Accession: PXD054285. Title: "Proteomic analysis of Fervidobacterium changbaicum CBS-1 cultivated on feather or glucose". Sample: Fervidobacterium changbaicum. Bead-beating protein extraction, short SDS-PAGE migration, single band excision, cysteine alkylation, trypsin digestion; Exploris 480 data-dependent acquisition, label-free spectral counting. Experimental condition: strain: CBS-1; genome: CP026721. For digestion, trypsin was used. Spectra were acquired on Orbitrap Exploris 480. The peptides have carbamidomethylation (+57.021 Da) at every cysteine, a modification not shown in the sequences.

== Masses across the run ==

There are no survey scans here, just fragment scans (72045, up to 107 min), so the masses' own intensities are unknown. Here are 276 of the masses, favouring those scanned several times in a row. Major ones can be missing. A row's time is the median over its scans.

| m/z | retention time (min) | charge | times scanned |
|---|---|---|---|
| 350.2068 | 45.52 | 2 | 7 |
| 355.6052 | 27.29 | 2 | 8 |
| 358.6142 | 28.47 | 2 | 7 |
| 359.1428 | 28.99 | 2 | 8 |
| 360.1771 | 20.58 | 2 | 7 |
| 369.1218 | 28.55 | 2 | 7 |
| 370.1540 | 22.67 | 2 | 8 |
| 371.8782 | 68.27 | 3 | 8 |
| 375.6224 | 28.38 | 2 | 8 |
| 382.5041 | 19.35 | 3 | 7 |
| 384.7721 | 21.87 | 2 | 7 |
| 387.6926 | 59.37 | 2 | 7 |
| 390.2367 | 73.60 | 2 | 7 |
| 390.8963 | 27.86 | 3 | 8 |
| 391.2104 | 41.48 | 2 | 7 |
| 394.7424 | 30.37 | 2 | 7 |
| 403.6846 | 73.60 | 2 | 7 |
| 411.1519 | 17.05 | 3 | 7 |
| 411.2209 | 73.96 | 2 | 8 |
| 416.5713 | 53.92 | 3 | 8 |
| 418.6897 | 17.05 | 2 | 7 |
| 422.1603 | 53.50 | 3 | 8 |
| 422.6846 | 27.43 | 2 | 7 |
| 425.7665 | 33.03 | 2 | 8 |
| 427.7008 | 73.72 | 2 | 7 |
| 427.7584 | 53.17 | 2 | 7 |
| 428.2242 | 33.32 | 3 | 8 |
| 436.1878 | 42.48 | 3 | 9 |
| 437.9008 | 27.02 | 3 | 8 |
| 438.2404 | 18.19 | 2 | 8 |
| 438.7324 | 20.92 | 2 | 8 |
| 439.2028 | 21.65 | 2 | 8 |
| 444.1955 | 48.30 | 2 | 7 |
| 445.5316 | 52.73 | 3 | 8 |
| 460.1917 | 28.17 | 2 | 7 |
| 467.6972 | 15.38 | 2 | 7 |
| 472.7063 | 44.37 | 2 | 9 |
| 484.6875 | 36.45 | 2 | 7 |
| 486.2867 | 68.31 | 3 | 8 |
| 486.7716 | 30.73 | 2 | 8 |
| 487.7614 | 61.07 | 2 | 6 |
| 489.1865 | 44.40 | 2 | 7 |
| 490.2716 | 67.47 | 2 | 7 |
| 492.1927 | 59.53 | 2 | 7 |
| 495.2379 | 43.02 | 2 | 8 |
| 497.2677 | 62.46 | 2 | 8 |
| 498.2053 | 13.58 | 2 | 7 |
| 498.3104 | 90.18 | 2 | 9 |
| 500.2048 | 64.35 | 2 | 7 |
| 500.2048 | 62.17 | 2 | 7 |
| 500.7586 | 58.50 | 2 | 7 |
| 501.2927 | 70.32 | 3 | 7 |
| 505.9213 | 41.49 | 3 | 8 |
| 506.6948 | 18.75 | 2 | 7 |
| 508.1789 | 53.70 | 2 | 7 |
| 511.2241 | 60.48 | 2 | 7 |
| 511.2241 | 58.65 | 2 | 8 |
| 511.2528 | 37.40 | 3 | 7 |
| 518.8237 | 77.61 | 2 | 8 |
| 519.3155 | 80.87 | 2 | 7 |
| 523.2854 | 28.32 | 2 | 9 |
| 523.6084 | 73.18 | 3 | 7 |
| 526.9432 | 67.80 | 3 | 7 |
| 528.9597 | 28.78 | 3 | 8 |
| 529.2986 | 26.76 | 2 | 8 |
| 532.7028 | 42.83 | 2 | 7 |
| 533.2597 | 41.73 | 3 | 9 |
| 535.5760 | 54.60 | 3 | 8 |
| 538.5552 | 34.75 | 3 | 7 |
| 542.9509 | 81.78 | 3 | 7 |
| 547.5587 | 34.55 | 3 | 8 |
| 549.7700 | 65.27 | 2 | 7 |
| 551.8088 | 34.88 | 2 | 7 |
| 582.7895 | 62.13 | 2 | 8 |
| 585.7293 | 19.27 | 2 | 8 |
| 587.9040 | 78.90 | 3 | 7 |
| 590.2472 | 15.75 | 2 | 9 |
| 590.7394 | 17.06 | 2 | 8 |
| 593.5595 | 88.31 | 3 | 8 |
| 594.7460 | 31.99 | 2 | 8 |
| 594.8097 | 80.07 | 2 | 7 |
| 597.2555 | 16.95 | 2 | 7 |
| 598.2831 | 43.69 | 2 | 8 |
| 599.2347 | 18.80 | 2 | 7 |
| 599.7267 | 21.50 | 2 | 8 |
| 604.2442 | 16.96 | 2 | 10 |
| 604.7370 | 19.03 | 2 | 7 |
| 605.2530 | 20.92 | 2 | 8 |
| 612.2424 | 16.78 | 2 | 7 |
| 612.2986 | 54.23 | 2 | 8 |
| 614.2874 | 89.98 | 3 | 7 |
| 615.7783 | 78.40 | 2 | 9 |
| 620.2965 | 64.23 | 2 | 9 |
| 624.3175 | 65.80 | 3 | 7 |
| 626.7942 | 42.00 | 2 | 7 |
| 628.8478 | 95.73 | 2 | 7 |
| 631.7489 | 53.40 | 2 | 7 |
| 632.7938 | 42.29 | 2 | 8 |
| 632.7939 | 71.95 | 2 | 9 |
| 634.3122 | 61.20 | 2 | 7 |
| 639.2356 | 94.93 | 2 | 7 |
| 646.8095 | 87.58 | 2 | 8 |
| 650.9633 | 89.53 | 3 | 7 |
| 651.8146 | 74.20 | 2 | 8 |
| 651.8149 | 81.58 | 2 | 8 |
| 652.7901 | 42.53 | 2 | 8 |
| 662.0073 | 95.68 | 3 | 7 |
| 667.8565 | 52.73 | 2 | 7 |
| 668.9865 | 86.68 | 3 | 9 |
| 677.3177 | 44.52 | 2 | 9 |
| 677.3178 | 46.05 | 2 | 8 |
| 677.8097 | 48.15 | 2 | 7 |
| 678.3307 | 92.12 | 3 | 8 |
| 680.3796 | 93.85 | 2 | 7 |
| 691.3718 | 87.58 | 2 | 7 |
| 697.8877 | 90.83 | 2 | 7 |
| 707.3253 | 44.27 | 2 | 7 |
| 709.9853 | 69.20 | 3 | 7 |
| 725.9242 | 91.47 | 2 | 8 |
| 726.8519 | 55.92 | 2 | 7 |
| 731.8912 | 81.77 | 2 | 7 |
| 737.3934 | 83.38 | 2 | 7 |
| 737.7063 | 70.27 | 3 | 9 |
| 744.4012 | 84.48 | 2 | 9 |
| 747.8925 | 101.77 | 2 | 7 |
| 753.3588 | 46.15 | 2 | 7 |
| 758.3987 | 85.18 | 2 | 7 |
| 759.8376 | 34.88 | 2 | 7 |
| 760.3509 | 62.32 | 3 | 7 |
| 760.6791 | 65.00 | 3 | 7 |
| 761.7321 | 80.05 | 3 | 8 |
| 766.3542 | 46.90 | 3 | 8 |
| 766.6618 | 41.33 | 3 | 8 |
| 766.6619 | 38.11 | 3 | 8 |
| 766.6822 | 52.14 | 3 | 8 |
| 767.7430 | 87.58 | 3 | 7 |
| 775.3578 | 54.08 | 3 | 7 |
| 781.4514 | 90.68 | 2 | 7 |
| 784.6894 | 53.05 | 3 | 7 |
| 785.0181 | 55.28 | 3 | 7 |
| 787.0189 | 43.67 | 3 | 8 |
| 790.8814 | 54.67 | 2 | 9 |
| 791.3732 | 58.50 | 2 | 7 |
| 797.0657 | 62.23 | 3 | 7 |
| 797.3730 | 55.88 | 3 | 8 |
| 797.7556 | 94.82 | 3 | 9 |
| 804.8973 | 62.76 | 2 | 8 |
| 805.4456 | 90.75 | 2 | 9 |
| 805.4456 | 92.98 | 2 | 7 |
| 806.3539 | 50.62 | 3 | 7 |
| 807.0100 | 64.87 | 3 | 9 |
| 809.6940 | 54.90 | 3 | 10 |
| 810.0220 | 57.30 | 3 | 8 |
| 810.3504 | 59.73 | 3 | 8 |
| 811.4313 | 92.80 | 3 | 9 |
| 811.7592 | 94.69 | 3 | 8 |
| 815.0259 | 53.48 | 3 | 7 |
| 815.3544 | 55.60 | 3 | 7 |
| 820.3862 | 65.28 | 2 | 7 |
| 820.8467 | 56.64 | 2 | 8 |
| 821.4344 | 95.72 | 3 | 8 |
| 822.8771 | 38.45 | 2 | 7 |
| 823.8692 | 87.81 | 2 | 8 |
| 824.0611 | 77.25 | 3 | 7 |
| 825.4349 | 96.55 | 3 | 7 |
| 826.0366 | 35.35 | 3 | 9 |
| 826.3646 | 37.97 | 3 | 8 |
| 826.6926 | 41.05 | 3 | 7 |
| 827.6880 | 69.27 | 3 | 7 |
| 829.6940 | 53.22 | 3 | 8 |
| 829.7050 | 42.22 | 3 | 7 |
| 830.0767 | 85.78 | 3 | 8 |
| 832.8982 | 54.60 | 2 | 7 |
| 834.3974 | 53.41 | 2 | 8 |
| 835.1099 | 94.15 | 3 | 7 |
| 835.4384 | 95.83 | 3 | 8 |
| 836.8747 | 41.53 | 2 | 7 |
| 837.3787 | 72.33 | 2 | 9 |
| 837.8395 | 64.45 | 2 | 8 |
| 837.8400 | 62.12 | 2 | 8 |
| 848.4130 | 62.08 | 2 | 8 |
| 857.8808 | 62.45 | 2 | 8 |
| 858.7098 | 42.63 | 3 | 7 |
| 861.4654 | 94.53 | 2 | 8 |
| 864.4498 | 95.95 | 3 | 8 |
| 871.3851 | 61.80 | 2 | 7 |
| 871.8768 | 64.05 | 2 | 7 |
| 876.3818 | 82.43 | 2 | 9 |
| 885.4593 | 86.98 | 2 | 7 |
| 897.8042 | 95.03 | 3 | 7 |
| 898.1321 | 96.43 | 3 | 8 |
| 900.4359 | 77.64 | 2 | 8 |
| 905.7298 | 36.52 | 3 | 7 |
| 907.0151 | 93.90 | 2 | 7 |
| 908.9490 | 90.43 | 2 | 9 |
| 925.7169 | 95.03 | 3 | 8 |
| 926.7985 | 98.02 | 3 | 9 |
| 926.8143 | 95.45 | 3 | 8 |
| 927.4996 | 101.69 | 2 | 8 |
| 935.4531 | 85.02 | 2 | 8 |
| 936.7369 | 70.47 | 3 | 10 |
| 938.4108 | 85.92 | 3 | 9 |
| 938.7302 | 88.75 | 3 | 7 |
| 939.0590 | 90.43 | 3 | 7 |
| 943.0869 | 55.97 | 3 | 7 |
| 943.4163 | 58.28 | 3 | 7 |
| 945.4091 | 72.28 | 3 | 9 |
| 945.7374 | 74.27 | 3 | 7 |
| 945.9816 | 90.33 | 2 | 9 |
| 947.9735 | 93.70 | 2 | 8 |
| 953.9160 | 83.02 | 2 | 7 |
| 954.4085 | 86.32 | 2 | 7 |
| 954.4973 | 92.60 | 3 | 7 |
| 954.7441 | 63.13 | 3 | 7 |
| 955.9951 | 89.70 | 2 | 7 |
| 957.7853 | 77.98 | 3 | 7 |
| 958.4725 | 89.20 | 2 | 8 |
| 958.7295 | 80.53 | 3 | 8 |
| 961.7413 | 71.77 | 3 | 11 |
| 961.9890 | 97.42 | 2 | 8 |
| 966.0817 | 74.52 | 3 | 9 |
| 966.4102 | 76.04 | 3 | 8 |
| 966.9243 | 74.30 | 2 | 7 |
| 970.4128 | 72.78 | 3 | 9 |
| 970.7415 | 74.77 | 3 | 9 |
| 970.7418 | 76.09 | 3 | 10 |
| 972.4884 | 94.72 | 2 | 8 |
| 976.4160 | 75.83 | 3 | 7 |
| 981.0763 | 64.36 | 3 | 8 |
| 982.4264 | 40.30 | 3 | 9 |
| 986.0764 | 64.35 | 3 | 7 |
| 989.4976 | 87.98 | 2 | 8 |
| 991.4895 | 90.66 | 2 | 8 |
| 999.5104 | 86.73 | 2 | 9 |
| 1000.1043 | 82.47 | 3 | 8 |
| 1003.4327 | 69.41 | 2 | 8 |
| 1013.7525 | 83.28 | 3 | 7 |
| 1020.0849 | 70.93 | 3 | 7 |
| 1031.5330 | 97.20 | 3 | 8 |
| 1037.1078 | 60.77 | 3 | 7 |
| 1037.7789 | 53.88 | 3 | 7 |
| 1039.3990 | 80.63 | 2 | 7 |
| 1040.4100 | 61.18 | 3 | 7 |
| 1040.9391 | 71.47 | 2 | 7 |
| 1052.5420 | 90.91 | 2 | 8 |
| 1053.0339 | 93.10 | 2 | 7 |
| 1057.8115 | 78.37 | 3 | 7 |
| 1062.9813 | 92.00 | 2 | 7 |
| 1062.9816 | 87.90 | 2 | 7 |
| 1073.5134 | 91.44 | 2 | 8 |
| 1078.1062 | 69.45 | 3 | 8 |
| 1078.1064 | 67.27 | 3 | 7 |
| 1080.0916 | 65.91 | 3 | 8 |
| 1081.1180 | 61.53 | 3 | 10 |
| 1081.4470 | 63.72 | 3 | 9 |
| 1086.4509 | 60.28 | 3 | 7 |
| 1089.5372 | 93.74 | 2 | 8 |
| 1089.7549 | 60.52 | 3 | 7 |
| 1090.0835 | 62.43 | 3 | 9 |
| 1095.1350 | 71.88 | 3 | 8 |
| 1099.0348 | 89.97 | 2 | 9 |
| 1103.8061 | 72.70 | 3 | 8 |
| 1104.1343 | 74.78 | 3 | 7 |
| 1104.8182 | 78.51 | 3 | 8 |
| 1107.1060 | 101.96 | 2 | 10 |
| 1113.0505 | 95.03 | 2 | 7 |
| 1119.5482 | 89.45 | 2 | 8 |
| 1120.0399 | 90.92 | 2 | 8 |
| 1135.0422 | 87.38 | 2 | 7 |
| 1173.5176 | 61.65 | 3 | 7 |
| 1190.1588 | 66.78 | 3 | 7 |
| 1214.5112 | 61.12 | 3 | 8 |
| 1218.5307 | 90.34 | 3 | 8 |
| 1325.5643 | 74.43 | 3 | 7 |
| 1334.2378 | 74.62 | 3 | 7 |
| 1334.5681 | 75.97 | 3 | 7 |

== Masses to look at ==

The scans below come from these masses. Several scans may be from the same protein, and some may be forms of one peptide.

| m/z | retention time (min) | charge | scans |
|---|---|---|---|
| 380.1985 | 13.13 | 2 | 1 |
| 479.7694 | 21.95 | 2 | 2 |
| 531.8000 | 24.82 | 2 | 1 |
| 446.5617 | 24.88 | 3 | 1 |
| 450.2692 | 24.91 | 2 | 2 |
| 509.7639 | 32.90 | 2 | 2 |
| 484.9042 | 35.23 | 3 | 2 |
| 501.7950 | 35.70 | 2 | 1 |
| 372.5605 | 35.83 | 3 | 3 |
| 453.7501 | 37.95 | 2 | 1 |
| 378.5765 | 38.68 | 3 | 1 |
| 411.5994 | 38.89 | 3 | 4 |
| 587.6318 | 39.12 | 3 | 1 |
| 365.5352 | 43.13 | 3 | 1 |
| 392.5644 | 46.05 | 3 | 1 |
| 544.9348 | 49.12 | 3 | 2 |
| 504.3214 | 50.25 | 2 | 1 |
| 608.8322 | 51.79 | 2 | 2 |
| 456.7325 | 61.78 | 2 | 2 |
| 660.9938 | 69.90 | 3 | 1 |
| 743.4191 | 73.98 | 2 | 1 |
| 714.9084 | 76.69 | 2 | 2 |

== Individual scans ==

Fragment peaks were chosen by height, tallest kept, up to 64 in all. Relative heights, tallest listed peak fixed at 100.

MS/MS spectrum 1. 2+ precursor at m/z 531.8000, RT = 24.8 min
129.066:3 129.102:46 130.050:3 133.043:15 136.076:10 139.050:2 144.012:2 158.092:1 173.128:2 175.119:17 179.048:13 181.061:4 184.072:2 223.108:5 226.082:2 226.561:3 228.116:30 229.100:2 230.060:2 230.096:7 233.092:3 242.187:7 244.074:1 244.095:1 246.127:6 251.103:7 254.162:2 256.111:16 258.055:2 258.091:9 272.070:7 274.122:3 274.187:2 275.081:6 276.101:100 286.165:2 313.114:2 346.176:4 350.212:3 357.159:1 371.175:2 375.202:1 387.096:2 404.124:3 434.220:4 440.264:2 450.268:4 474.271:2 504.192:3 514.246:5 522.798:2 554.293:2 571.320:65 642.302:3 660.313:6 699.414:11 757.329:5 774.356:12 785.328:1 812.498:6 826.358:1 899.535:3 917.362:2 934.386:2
Matched peaks: y5 571.320 | y1 175.119 | y6 699.414 | Imm-Y 136.076 | b2 251.103 | y7 812.498 | a2 223.108 | y8++ 450.268 | b3-H2O 346.176 | b2-H2O 233.092 | y6++ 350.212 | y8 899.535 | y5-NH3 554.293 | y5++ 286.165 | p-H2O++ 522.798 | y4 474.271 | y3 375.202 | y1-NH3 158.092
Candidates, best first: {"YSLKPVAER": 0.99}

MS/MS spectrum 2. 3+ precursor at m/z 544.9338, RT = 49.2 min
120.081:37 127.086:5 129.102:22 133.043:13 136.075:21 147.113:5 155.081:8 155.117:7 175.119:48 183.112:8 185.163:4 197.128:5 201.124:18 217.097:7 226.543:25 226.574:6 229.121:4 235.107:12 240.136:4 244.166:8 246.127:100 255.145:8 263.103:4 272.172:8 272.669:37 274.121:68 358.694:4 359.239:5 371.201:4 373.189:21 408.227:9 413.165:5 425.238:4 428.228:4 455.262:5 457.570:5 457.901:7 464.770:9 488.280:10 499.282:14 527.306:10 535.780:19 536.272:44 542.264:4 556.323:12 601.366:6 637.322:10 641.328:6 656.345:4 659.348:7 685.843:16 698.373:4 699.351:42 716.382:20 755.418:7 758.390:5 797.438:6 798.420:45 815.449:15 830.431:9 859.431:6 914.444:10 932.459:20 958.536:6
Matched peaks: y1 175.119 | Imm-F 120.081 | y6 716.382 | y9-NH3++ 535.780 | y12++ 685.843 | a2 235.107 | y4 488.280 | y11++ 637.322 | y7 830.431 | y12+++ isotope 457.901 | y8 958.536 | y5 601.366 | y3 359.239 | int PGEE 413.165 | y12+++ 457.570 | b2 263.103 | y6++ 358.694 | y6-H2O 698.373
Candidates, best first: {"FDPGEEKNDLELAR": 0.99}

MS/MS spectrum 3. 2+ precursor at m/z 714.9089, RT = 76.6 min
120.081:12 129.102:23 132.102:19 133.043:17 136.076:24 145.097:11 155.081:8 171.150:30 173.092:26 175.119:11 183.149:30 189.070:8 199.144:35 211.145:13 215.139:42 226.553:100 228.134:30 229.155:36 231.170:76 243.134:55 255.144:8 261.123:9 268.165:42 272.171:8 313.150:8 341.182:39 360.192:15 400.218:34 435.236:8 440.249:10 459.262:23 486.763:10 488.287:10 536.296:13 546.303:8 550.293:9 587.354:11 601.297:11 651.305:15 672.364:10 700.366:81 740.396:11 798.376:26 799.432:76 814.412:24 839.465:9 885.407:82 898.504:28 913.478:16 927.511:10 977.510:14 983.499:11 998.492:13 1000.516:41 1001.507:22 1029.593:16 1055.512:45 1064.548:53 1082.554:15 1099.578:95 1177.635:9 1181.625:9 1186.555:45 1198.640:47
Matched peaks: b10 1099.578 | int PDKPYV 700.366 | y2 231.170 | b11 1198.640 | b3-H2O 268.165 | b9 1000.516 | int PDK 341.182 | b4 400.218 | b2 173.092 | Imm-Y 136.076 | int PYVV 459.262 | y1 132.102 | y9 1029.593 | b10-NH3 1082.554 | int PYV 360.192 | b7 740.396 | int PDKPY 601.297 | a2 145.097 | int KPYV 488.287 | b11-NH3 1181.625 | b10++ 550.293 | b2-H2O 155.081
Candidates, best first: {"ATLNPDKPYVVVL": 0.99}

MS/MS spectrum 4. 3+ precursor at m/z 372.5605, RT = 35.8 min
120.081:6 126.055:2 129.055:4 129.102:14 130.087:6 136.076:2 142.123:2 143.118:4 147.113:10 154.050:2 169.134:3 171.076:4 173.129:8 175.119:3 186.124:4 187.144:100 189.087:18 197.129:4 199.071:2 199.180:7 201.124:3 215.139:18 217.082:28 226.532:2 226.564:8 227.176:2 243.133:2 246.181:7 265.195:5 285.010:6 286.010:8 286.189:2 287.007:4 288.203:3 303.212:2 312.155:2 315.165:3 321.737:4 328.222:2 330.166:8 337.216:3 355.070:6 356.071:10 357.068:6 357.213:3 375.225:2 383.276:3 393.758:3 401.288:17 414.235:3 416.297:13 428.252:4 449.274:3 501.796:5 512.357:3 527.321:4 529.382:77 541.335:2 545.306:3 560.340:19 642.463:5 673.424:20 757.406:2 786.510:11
Matched peaks: y6 673.424 | y5 560.340 | y1-H2O 129.102 | y7 786.510 | y1 147.113 | a2 173.129 | b3 330.166 | y2 246.181 | y1-NH3 130.087 | y9++ 501.796 | int LGKE 428.252 | y7++ 393.758 | b2 201.124 | int GKEV 414.235 | y3-H2O 357.213 | y6++ 337.216 | y8-H2O++ 449.274 | int GKE 315.165 | y3 375.225 | b3-H2O 312.155
Candidates, best first: {"LSELLGKEVK": 0.99}

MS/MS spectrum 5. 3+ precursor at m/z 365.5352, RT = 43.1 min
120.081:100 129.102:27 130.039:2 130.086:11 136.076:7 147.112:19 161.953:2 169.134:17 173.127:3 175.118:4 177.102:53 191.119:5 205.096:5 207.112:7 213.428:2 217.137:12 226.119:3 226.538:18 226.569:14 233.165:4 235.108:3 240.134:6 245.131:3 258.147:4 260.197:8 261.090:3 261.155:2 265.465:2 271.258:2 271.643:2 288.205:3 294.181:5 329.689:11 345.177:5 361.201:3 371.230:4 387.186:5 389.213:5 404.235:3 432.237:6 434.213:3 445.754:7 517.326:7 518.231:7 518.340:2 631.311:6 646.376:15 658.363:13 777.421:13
Matched peaks: Imm-F 120.081 | a2 177.102 | y1-H2O 129.102 | y1 147.112 | y5 646.376 | y6 777.421 | int LM-CO 217.137 | y1-NH3 130.086 | y2 260.197 | y7++ 445.754 | int MEKE 518.231 | b2 205.096 | y6++ 389.213 | int EKE 387.186 | y3-H2O 371.230 | int ME 261.090 | int LM 245.131
Candidates, best first: {"GFLMEKEIK": 0.99}

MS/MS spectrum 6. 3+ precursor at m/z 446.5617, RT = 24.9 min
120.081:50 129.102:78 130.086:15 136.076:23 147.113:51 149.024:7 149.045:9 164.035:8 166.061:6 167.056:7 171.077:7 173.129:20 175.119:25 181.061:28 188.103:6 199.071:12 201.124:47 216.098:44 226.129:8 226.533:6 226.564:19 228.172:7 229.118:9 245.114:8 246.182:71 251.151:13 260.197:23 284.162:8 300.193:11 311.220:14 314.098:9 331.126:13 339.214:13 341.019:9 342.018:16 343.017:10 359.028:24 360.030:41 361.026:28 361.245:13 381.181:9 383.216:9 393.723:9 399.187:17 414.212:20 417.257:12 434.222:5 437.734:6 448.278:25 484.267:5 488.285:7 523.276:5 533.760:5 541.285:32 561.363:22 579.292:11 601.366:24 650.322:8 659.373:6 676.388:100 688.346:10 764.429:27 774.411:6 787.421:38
Matched peaks: Imm-F 120.081 | y5 541.285 | y1 175.119 | b2 251.151 | b5 579.292 | y6 688.346 | y3 383.216 | b6 650.322 | y4 484.267 | y5-H2O 523.276
Candidates, best first: {"IHVNDAFGTAHR": 0.45, "LHVNDAFGTAHR": 0.45}
These differ only by I and L, which have the same mass.

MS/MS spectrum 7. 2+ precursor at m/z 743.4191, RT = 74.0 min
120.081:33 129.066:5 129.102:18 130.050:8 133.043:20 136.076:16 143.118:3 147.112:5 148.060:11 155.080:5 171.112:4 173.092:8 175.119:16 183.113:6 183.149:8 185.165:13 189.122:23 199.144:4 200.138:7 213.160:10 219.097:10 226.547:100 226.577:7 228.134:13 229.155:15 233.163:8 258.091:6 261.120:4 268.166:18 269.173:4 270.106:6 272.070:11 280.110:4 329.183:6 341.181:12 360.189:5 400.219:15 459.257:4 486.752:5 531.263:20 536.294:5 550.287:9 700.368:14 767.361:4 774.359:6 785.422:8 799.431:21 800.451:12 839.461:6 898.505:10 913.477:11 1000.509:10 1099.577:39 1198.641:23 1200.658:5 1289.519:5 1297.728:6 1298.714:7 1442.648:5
Compared with scan 3, this peptide measures about 57.02 Da heavier. Recurring here: scan 3's b2, b4, b9, b10, b10++ and b11. Moved by the same mass: that scan's y1 to 189.122 (y2 here).
Matched peaks: b10 1099.577 | y2 189.122 | b11 1198.641 | b3-H2O 268.166 | Imm-Y 136.076 | b4 400.219 | int PDKPYV 700.368 | int PDK 341.181 | b9 1000.509 | b10++ 550.287 | b2 173.092 | int TLN 329.183 | b12 1297.728 | y11 1200.658 | b2-H2O 155.080 | int PYV 360.189 | int PYVV 459.257 | y2-H2O 171.112
Candidates, best first: {"ATLNPDKPYVVVLG": 0.99}

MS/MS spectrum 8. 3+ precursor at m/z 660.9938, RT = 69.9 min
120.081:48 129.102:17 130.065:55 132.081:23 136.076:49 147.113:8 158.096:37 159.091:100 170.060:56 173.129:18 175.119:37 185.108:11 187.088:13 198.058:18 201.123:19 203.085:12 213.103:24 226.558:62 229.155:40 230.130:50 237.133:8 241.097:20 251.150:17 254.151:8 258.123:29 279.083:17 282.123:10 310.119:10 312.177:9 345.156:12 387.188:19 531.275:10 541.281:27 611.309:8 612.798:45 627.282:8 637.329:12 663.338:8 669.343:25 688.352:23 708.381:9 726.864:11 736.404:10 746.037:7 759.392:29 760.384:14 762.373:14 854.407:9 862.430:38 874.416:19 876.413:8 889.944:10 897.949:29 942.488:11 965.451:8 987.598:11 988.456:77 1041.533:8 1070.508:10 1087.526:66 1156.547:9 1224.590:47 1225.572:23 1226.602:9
Matched peaks: Imm-W 159.091 | y9 988.456 | y10 1087.526 | a2 230.130 | Imm-F 120.081 | y11 1224.590 | y11++ 612.798 | y16++ 862.430 | y1 175.119 | b2 258.123 | y7 759.392 | y17++ 897.949 | y5 541.281 | y12++ 669.343 | y6 688.352 | int SL 201.123 | int SLAD 387.188 | y8 874.416 | int SL-CO 173.129 | int IH 251.150 | y14++ 762.373 | b3 345.156 | y10-NH3 1070.508 | y2 312.177 | int HV 237.133
Candidates, best first: {"WASLADIHVNDAFGTAHR": 0.50, "WASLADLHVNDAFGTAHR": 0.50}
These differ only by I and L, which have the same mass.

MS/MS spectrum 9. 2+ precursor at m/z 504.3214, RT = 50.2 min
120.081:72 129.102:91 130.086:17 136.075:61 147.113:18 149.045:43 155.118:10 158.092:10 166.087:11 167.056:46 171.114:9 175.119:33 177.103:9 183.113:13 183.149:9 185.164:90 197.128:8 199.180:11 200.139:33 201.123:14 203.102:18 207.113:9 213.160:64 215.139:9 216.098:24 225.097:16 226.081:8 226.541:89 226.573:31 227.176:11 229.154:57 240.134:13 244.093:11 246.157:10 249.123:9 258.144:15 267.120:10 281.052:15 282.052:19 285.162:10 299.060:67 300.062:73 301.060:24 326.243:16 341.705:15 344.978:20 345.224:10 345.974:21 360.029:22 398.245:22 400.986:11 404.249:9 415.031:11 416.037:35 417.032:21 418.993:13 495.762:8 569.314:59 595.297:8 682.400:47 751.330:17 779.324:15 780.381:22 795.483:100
Matched peaks: y7 795.483 | a2 185.164 | b2 213.160 | y5 569.314 | y6 682.400 | y1 175.119 | y7++ 398.245 | b3 326.243 | y6++ 341.705 | y1-NH3 158.092 | y3 345.224 | y5++ 285.162
Candidates, best first: {"VILLSHLGR": 0.98}

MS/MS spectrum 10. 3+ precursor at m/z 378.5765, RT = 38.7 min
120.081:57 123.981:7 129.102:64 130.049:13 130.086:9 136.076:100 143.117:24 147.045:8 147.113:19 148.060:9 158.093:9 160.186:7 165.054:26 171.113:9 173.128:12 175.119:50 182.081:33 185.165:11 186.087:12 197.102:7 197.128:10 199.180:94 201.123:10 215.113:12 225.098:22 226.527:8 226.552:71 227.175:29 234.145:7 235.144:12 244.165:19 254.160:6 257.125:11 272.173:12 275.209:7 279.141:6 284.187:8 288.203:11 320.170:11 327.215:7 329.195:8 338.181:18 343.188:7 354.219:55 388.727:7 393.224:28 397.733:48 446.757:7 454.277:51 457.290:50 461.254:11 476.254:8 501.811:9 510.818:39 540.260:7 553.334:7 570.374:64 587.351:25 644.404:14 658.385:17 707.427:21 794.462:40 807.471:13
Matched peaks: a2 199.180 | y5 570.374 | y1-H2O 129.102 | y6++ 354.219 | y8++ 454.277 | y4 457.290 | y7++ 397.733 | y7 794.462 | y9++ 510.818 | b2 227.175 | y6 707.427 | y2 244.165 | y1 147.113 | int LSH 338.181 | int LSH-H2O 320.170 | y1-NH3 130.086 | y9-H2O++ 501.811 | y7-H2O++ 388.727 | int LGR 327.215
Candidates, best first: {"ILLSHLGRPK": 0.99}

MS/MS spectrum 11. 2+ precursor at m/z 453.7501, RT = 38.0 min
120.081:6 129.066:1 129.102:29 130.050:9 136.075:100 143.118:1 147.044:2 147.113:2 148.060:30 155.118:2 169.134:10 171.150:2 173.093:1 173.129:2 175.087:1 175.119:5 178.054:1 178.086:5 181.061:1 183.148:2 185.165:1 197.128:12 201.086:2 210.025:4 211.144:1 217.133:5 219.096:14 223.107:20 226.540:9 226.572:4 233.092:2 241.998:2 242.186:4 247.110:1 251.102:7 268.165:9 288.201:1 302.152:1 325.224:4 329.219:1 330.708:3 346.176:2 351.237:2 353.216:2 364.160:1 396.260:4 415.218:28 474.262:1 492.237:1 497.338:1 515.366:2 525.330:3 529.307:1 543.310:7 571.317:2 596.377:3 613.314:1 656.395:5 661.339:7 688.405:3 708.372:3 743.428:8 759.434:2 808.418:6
Against scan 1, this peptide measures about 156.10 Da lighter. Recurring here: scan 1's b2. Shifted by that mass: scan 1's y3 to 219.096 (y2 here), y5 to 415.218 (y4 here), y6 to 543.310 (y5 here), y7 to 656.395 (y6 here), y8 to 743.428 (y7 here).
Matched peaks: Imm-Y 136.075 | y1 148.060 | y4 415.218 | a2 223.107 | y2 219.096 | int PV 197.128 | int PV-CO 169.134 | int PVA 268.165 | y1-H2O 130.050 | y7 743.428 | y5 543.310 | b2 251.102 | y6 656.395 | int KPVA 396.260 | int LK 242.186 | int KPV 325.224 | b6 688.405 | b5-H2O 571.317 | b2-H2O 233.092 | b3-H2O 346.176 | y2-H2O 201.086 | b7 759.434 | int SLK 329.219
Candidates, best first: {"YSLKPVAE": 0.99}

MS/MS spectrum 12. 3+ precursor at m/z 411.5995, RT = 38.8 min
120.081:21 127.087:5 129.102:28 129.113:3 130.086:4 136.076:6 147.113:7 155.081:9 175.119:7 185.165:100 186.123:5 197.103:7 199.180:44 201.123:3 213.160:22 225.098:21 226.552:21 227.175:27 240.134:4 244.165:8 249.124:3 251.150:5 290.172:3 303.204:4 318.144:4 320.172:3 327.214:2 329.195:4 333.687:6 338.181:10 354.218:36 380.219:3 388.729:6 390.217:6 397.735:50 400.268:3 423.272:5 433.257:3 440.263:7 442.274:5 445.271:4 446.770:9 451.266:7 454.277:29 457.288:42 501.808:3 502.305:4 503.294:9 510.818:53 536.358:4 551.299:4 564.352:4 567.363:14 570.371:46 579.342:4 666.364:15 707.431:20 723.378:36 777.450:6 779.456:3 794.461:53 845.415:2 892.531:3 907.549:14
Compared with scan 10, the neutral mass is about 99.07 Da heavier. The peaks in common include that scan's y4, y5, y6, y6++, y7, y7++, y8++ and y9++.
Matched peaks: a2 185.165 | y9++ 510.818 | y7 794.461 | y7++ 397.735 | y5 570.371 | int IL-CO 199.180 | y4 457.288 | y6++ 354.218 | y8++ 454.277 | y1-H2O 129.102 | int IL 227.175 | b2 213.160 | int SH 225.098 | y6 707.431 | y10++ 567.363 | y8 907.549 | int LSH 338.181 | y2 244.165 | y1 147.113 | int SH-CO 197.103 | int LLSH 451.266 | y4-NH3 440.263 | y7-H2O++ 388.729 | int HL 251.150 | y8-H2O++ 445.271 | y9-NH3++ 502.305 | y1-NH3 130.086 | int LS 201.123 | int LSH-H2O 320.172 | y3 400.268 | Imm-R 129.113 | int LGR 327.214
Candidates, best first: {"VILLSHLGRPK": 0.99}

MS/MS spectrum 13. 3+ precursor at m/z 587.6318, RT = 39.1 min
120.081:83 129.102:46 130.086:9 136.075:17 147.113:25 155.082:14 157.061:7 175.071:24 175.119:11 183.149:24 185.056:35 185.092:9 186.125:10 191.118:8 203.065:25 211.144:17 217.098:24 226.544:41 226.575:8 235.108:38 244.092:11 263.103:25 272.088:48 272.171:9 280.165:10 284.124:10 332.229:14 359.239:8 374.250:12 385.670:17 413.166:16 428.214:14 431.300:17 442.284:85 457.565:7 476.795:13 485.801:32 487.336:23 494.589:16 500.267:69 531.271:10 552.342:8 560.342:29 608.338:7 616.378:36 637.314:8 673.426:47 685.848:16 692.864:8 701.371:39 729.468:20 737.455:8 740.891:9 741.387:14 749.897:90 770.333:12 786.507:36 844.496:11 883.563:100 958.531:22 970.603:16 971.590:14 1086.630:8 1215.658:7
Relative to scan 2, this peptide measures about 128.09 Da heavier. The peaks in common include scan 2's b2. Shifted by that mass: scan 2's y3 to 487.336 (y4 here), y4 to 616.378 (y5 here), y5 to 729.468 (y6 here), y7 to 958.531 (y8 here), y8 to 1086.630 (y9 here).
Matched peaks: y13++ 749.897 | Imm-F 120.081 | y13+++ 500.267 | y1-H2O 129.102 | y12++ 701.371 | a2 235.108 | y5 616.378 | y1 147.113 | b2 263.103 | y4 487.336 | y8 958.531 | y6 729.468 | int PGEE 413.166 | y13-NH3++ 741.387 | y3 374.250 | y7 844.496 | int PGE 284.124 | y13-H2O++ 740.891 | y1-NH3 130.086 | y12-NH3++ 692.864 | y9 1086.630 | y10++ 608.338
Candidates, best first: {"FDPGEEKNDLELARK": 0.99}

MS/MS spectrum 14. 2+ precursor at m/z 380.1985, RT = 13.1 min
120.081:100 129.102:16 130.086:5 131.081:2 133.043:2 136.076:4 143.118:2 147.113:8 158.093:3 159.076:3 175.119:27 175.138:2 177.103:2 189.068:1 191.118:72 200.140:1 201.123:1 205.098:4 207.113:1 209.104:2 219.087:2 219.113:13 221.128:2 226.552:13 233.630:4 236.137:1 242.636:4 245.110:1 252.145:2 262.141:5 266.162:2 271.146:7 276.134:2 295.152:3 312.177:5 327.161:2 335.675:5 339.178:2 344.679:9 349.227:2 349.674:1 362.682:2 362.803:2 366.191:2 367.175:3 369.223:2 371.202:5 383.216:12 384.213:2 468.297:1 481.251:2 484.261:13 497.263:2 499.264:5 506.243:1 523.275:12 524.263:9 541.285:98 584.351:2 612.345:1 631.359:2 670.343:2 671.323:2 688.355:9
Matched peaks: Imm-F 120.081 | y5 541.285 | a2 191.118 | y1 175.119 | y4 484.261 | b2 219.113 | y3 383.216 | y5-H2O 523.275 | y5-NH3 524.263 | y6++ 344.679 | y6 688.355 | y5++ 271.146 | y2 312.177 | y6-H2O++ 335.675 | y5-H2O++ 262.141 | y4++ 242.636 | int FG 205.098 | y4-H2O++ 233.630 | y2-NH3 295.152 | int GTAH 367.175 | y1-NH3 158.093 | int GT 159.076 | int AH 209.104 | int GT-CO 131.081 | y3-NH3 366.191 | int FG-CO 177.103 | y6-NH3 671.323 | y6-H2O 670.343 | b3 276.134
Candidates, best first: {"AFGTAHR": 0.99}

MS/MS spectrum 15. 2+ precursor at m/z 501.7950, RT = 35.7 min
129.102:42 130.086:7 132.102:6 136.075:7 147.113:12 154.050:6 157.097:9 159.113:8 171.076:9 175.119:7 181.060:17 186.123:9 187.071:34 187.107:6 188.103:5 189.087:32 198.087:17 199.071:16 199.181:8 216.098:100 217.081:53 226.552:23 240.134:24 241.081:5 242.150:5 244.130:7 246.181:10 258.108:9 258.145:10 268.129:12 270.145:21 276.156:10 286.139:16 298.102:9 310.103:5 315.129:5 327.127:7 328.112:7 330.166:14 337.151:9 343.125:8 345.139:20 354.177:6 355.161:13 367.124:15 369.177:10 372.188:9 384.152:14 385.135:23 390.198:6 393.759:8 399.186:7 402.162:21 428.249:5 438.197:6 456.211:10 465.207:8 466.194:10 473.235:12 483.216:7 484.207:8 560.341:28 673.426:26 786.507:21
Compared with scan 4, this peptide measures about 113.08 Da lighter. Shared peaks include scan 4's y1, y2, y5, y6, y7 and y7++. Moved by the same mass: scan 4's b3 to 217.081 (b2 here).
Matched peaks: b2 217.081 | y1-H2O 129.102 | a2 189.087 | y5 560.341 | y6 673.426 | y7 786.507 | b2-H2O 199.071 | b3 330.166 | y1 147.113 | y2 246.181 | y7++ 393.759 | y1-NH3 130.086 | int LGKE 428.249
Candidates, best first: {"SELLGKEVK": 0.99}

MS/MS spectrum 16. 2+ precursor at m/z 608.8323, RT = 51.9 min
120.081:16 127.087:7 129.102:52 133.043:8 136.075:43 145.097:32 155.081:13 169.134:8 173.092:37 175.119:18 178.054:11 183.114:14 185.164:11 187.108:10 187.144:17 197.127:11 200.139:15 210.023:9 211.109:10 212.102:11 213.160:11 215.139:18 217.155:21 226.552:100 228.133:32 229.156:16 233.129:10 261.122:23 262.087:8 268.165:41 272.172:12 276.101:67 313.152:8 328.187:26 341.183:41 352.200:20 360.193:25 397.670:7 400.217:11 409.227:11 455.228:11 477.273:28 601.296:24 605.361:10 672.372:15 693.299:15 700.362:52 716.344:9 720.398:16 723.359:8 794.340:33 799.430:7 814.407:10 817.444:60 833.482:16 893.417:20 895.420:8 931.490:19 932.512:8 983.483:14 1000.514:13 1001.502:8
Compared with scan 3, this peptide measures about 212.15 Da lighter. Recurring here: that scan's b2, b4 and b9. Shifted by that mass: scan 3's y9 to 817.444 (y7 here).
Matched peaks: y7 817.444 | int PDKPYV 700.362 | Imm-Y 136.075 | int PDK 341.183 | b3-H2O 268.165 | b2 173.092 | a2 145.097 | y4 477.273 | int PYV 360.193 | int PDKPY 601.296 | y2 217.155 | y8 931.490 | y6 720.398 | b9-NH3 983.483 | b2-H2O 155.081 | b9 1000.514 | b4 400.217 | int NPDK 455.228 | y7++ 409.227 | y5 605.361 | b7-NH3 723.359 | y7-H2O 799.430
Candidates, best first: {"ATLNPDKPYVV": 0.99}

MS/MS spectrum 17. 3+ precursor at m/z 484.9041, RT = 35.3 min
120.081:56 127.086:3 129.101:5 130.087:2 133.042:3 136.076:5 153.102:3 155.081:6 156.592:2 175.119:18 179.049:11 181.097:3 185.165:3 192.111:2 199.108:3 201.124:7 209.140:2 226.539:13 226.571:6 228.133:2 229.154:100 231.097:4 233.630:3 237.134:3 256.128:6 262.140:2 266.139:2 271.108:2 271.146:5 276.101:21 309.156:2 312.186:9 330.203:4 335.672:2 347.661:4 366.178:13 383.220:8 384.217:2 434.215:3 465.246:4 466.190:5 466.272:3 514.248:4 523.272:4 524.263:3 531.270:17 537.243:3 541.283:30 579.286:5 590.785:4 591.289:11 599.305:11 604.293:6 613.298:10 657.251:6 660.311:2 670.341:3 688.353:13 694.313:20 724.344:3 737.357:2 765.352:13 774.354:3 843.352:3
Matched peaks: Imm-F 120.081 | y5 541.283 | b6 694.313 | y1 175.119 | y6 688.353 | b3 366.178 | b7 765.352 | a2 201.124 | y5++ 271.146 | b5 579.286 | y5-H2O 523.272 | b4 465.246 | b6++ 347.661 | int HV 237.134 | y5-NH3 524.263 | y4-H2O++ 233.630 | y6-H2O 670.341 | a7 737.357 | y2++ 156.592 | y5-H2O++ 262.140 | int HV-CO 209.140 | y3++ 192.111 | y6-H2O++ 335.672
Candidates, best first: {"DIHVNDAFGTAHR": 0.50, "DLHVNDAFGTAHR": 0.50}
These differ only by I and L, which have the same mass.

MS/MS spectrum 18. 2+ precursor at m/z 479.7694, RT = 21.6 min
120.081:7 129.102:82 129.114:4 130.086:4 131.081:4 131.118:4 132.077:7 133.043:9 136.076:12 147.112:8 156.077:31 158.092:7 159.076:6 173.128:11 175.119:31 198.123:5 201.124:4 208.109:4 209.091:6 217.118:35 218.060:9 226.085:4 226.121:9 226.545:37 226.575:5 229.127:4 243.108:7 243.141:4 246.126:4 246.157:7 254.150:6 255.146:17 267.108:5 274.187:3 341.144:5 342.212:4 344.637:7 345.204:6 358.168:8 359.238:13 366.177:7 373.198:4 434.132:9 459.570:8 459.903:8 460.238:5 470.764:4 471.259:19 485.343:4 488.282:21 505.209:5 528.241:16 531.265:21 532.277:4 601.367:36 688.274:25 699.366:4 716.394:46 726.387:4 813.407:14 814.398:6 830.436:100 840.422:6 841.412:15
Compared with scan 2, the neutral mass is about 674.26 Da lighter. Recurring here: that scan's y1, y3, y4, y5, y6 and y7.
Matched peaks: y7 830.436 | y6 716.394 | y5 601.367 | y1 175.119 | y4 488.282 | b4 471.259 | y7-NH3 813.407 | y3 359.238 | b2-NH3 226.121 | b3 358.168 | y2 246.157 | y1-NH3 158.092 | b3-NH3 341.144 | b2 243.141 | Imm-R 129.114 | y2-NH3 229.127 | y3-NH3 342.212 | y6-NH3 699.366 | p-H2O++ 470.764
Candidates, best first: {"KNDLELAR": 0.99}

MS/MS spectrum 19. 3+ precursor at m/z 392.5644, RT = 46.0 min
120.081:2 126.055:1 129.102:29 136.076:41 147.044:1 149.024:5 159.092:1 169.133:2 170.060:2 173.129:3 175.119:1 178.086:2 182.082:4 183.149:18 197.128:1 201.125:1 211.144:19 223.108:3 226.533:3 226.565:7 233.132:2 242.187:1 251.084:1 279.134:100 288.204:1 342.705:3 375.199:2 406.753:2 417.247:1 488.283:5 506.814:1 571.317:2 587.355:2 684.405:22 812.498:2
Compared with scan 1, the neutral mass is about 113.09 Da heavier. Moved by the same mass, divided by the ion's charge: that scan's y1 to 288.204 (y2 here), y3 to 488.283 (y4 here), y4 to 587.355 (y5 here), y5 to 684.405 (y6 here), y5++ to 342.705 (y6++ here).
Matched peaks: Imm-Y 136.076 | y6 684.405 | y4 488.283 | a2 223.108 | y6++ 342.705 | y7++ 406.753 | b5-H2O 571.317 | y5 587.355 | y7 812.498 | y3 417.247 | y2 288.204 | y9++ 506.814
Candidates, best first: {"YSLKPVAERL": 0.99}

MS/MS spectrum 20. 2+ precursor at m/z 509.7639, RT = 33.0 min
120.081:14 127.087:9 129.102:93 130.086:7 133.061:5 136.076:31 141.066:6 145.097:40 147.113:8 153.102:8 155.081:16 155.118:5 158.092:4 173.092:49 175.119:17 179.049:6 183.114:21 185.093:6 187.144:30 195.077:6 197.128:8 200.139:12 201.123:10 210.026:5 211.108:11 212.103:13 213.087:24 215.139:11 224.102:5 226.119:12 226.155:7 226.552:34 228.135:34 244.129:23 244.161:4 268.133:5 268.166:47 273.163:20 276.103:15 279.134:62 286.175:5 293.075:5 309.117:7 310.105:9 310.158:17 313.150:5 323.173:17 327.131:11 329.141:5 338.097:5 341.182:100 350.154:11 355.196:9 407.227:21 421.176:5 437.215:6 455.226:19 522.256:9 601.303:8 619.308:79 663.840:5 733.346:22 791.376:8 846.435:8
Against scan 16, this peptide measures about 198.14 Da lighter. Recurring here: scan 16's b2. Moved by the same mass, divided by the ion's charge: that scan's y4 to 279.134 (y2 here), y5 to 407.227 (y3 here), y6 to 522.256 (y4 here), y7 to 619.308 (y5 here), y7++ to 310.158 (y5++ here).
Matched peaks: int PDK 341.182 | y5 619.308 | y2 279.134 | b2 173.092 | b3-H2O 268.166 | a2 145.097 | Imm-Y 136.076 | y6 733.346 | y3 407.227 | int NPDK 455.226 | y5++ 310.158 | b2-H2O 155.081 | int NPD 327.131 | y4 522.256 | y5-H2O 601.303 | y7 846.435 | b3 286.175
Candidates, best first: {"ATLNPDKPY": 0.99}

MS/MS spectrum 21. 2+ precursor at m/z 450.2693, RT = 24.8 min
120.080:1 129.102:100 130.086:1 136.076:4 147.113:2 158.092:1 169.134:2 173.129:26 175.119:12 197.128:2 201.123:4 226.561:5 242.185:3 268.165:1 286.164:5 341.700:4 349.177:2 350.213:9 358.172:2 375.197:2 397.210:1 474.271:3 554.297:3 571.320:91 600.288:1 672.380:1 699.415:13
Relative to scan 1, the neutral mass is about 163.06 Da lighter. Shared peaks include scan 1's y1, y3, y4, y5, y5++, y6 and y6++.
Matched peaks: y5 571.320 | a2 173.129 | y6 699.415 | y1 175.119 | y6++ 350.213 | y5++ 286.164 | b2 201.123 | y6-NH3++ 341.700 | y5-NH3 554.297 | y4 474.271 | int LK 242.185 | y3 375.197 | y3-NH3 358.172 | int PV 197.128 | int PV-CO 169.134 | int PVA 268.165 | y1-NH3 158.092 | int PVAE 397.210
Candidates, best first: {"SLKPVAER": 0.99}

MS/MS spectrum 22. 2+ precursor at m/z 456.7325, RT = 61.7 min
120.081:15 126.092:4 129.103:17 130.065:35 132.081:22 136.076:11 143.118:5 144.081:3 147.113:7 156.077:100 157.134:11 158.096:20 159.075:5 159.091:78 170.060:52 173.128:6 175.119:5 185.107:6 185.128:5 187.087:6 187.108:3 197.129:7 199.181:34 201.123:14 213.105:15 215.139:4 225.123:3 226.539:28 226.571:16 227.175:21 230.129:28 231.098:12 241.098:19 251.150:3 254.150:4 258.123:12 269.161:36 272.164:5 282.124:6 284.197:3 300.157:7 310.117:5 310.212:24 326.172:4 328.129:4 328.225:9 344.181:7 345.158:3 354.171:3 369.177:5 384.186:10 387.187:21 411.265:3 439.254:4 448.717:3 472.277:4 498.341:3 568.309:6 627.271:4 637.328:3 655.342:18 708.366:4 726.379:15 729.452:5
Matched peaks: y1 156.077 | Imm-W 159.091 | y2 269.161 | a2 230.129 | int SLAD 387.187 | y6 655.342 | y7 726.379 | b2 258.123 | y3 384.186 | int LAD 300.157 | y5 568.309 | y7-H2O 708.366 | y6-H2O 637.328 | y2-H2O 251.150 | b3 345.158
Candidates, best first: {"WASLADIH": 0.50, "WASLADLH": 0.50}
These differ only by I and L, which have the same mass.

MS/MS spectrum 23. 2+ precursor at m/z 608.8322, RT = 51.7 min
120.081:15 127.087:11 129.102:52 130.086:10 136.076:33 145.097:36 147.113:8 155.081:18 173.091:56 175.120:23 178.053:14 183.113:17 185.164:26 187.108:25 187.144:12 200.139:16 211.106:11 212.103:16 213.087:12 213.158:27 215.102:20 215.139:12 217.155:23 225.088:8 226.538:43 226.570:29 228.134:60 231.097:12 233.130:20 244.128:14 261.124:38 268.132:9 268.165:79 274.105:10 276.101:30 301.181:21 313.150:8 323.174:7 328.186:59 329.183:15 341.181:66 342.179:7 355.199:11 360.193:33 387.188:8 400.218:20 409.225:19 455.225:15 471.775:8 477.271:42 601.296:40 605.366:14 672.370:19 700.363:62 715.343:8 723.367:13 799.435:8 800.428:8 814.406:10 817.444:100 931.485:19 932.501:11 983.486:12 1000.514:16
The same precursor as scan 16 and at about the same time. The peaks in common include scan 16's b4, b9, y2, y4, y5, y7, y7++ and y8.
Matched peaks: y7 817.444 | b3-H2O 268.165 | int PDK 341.181 | int PDKPYV 700.363 | b2 173.091 | y4 477.271 | int PDKPY 601.296 | a2 145.097 | Imm-Y 136.076 | int PYV 360.193 | y2 217.155 | b4 400.218 | y8 931.485 | y7++ 409.225 | b2-H2O 155.081 | b9 1000.514 | int TLN 329.183 | int NPDK 455.225 | y5 605.366 | b7-NH3 723.367 | b9-NH3 983.486 | y7-H2O 799.435
Candidates, best first: {"ATLNPDKPYVV": 0.99}

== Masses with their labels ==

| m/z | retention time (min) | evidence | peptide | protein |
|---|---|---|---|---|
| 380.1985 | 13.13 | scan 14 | AFGTAHR | pgk |
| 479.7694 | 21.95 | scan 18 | KNDLELAR | pgk |
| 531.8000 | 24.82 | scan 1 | YSLKPVAER | pgk |
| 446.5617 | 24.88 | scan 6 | IHVNDAFGTAHR (I or L uncertain) | pgk |
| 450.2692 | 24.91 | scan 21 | SLKPVAER | pgk |
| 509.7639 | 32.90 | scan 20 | ATLNPDKPY | pgk |
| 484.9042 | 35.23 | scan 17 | DIHVNDAFGTAHR (I or L uncertain) | pgk |
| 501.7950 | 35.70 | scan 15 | SELLGKEVK | pgk |
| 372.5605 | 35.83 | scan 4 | LSELLGKEVK | pgk |
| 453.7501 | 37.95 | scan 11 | YSLKPVAE | pgk |
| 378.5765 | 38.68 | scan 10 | ILLSHLGRPK | pgk |
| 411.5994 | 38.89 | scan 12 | VILLSHLGRPK | pgk |
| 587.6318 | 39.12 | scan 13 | FDPGEEKNDLELARK | pgk |
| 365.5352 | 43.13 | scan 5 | GFLMEKEIK | pgk |
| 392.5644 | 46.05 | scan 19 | YSLKPVAERL | pgk |
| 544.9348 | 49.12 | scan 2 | FDPGEEKNDLELAR | pgk |
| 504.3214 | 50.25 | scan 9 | VILLSHLGR | pgk |
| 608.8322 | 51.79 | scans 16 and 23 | ATLNPDKPYVV | pgk |
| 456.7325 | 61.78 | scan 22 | WASLADIH (I or L uncertain) | pgk |
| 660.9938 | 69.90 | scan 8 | WASLADIHVNDAFGTAHR (I or L uncertain) | pgk |
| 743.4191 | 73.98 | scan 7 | ATLNPDKPYVVVLG | pgk |
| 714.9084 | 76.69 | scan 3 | ATLNPDKPYVVVL | pgk |

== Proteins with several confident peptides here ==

- Scans 1, 2, 3, 4, 5, 6, 7, 8, 9, 10, 11, 12, 13, 14, 15, 16, 17, 18, 19, 20, 21, 22 and 23: 22 peptides of Phosphoglycerate kinase (pgk, A0ABX5QUW8). These scans cover residues 54-64, 71-89, 119-151, 168-176 and 181-194 of its 399 residues.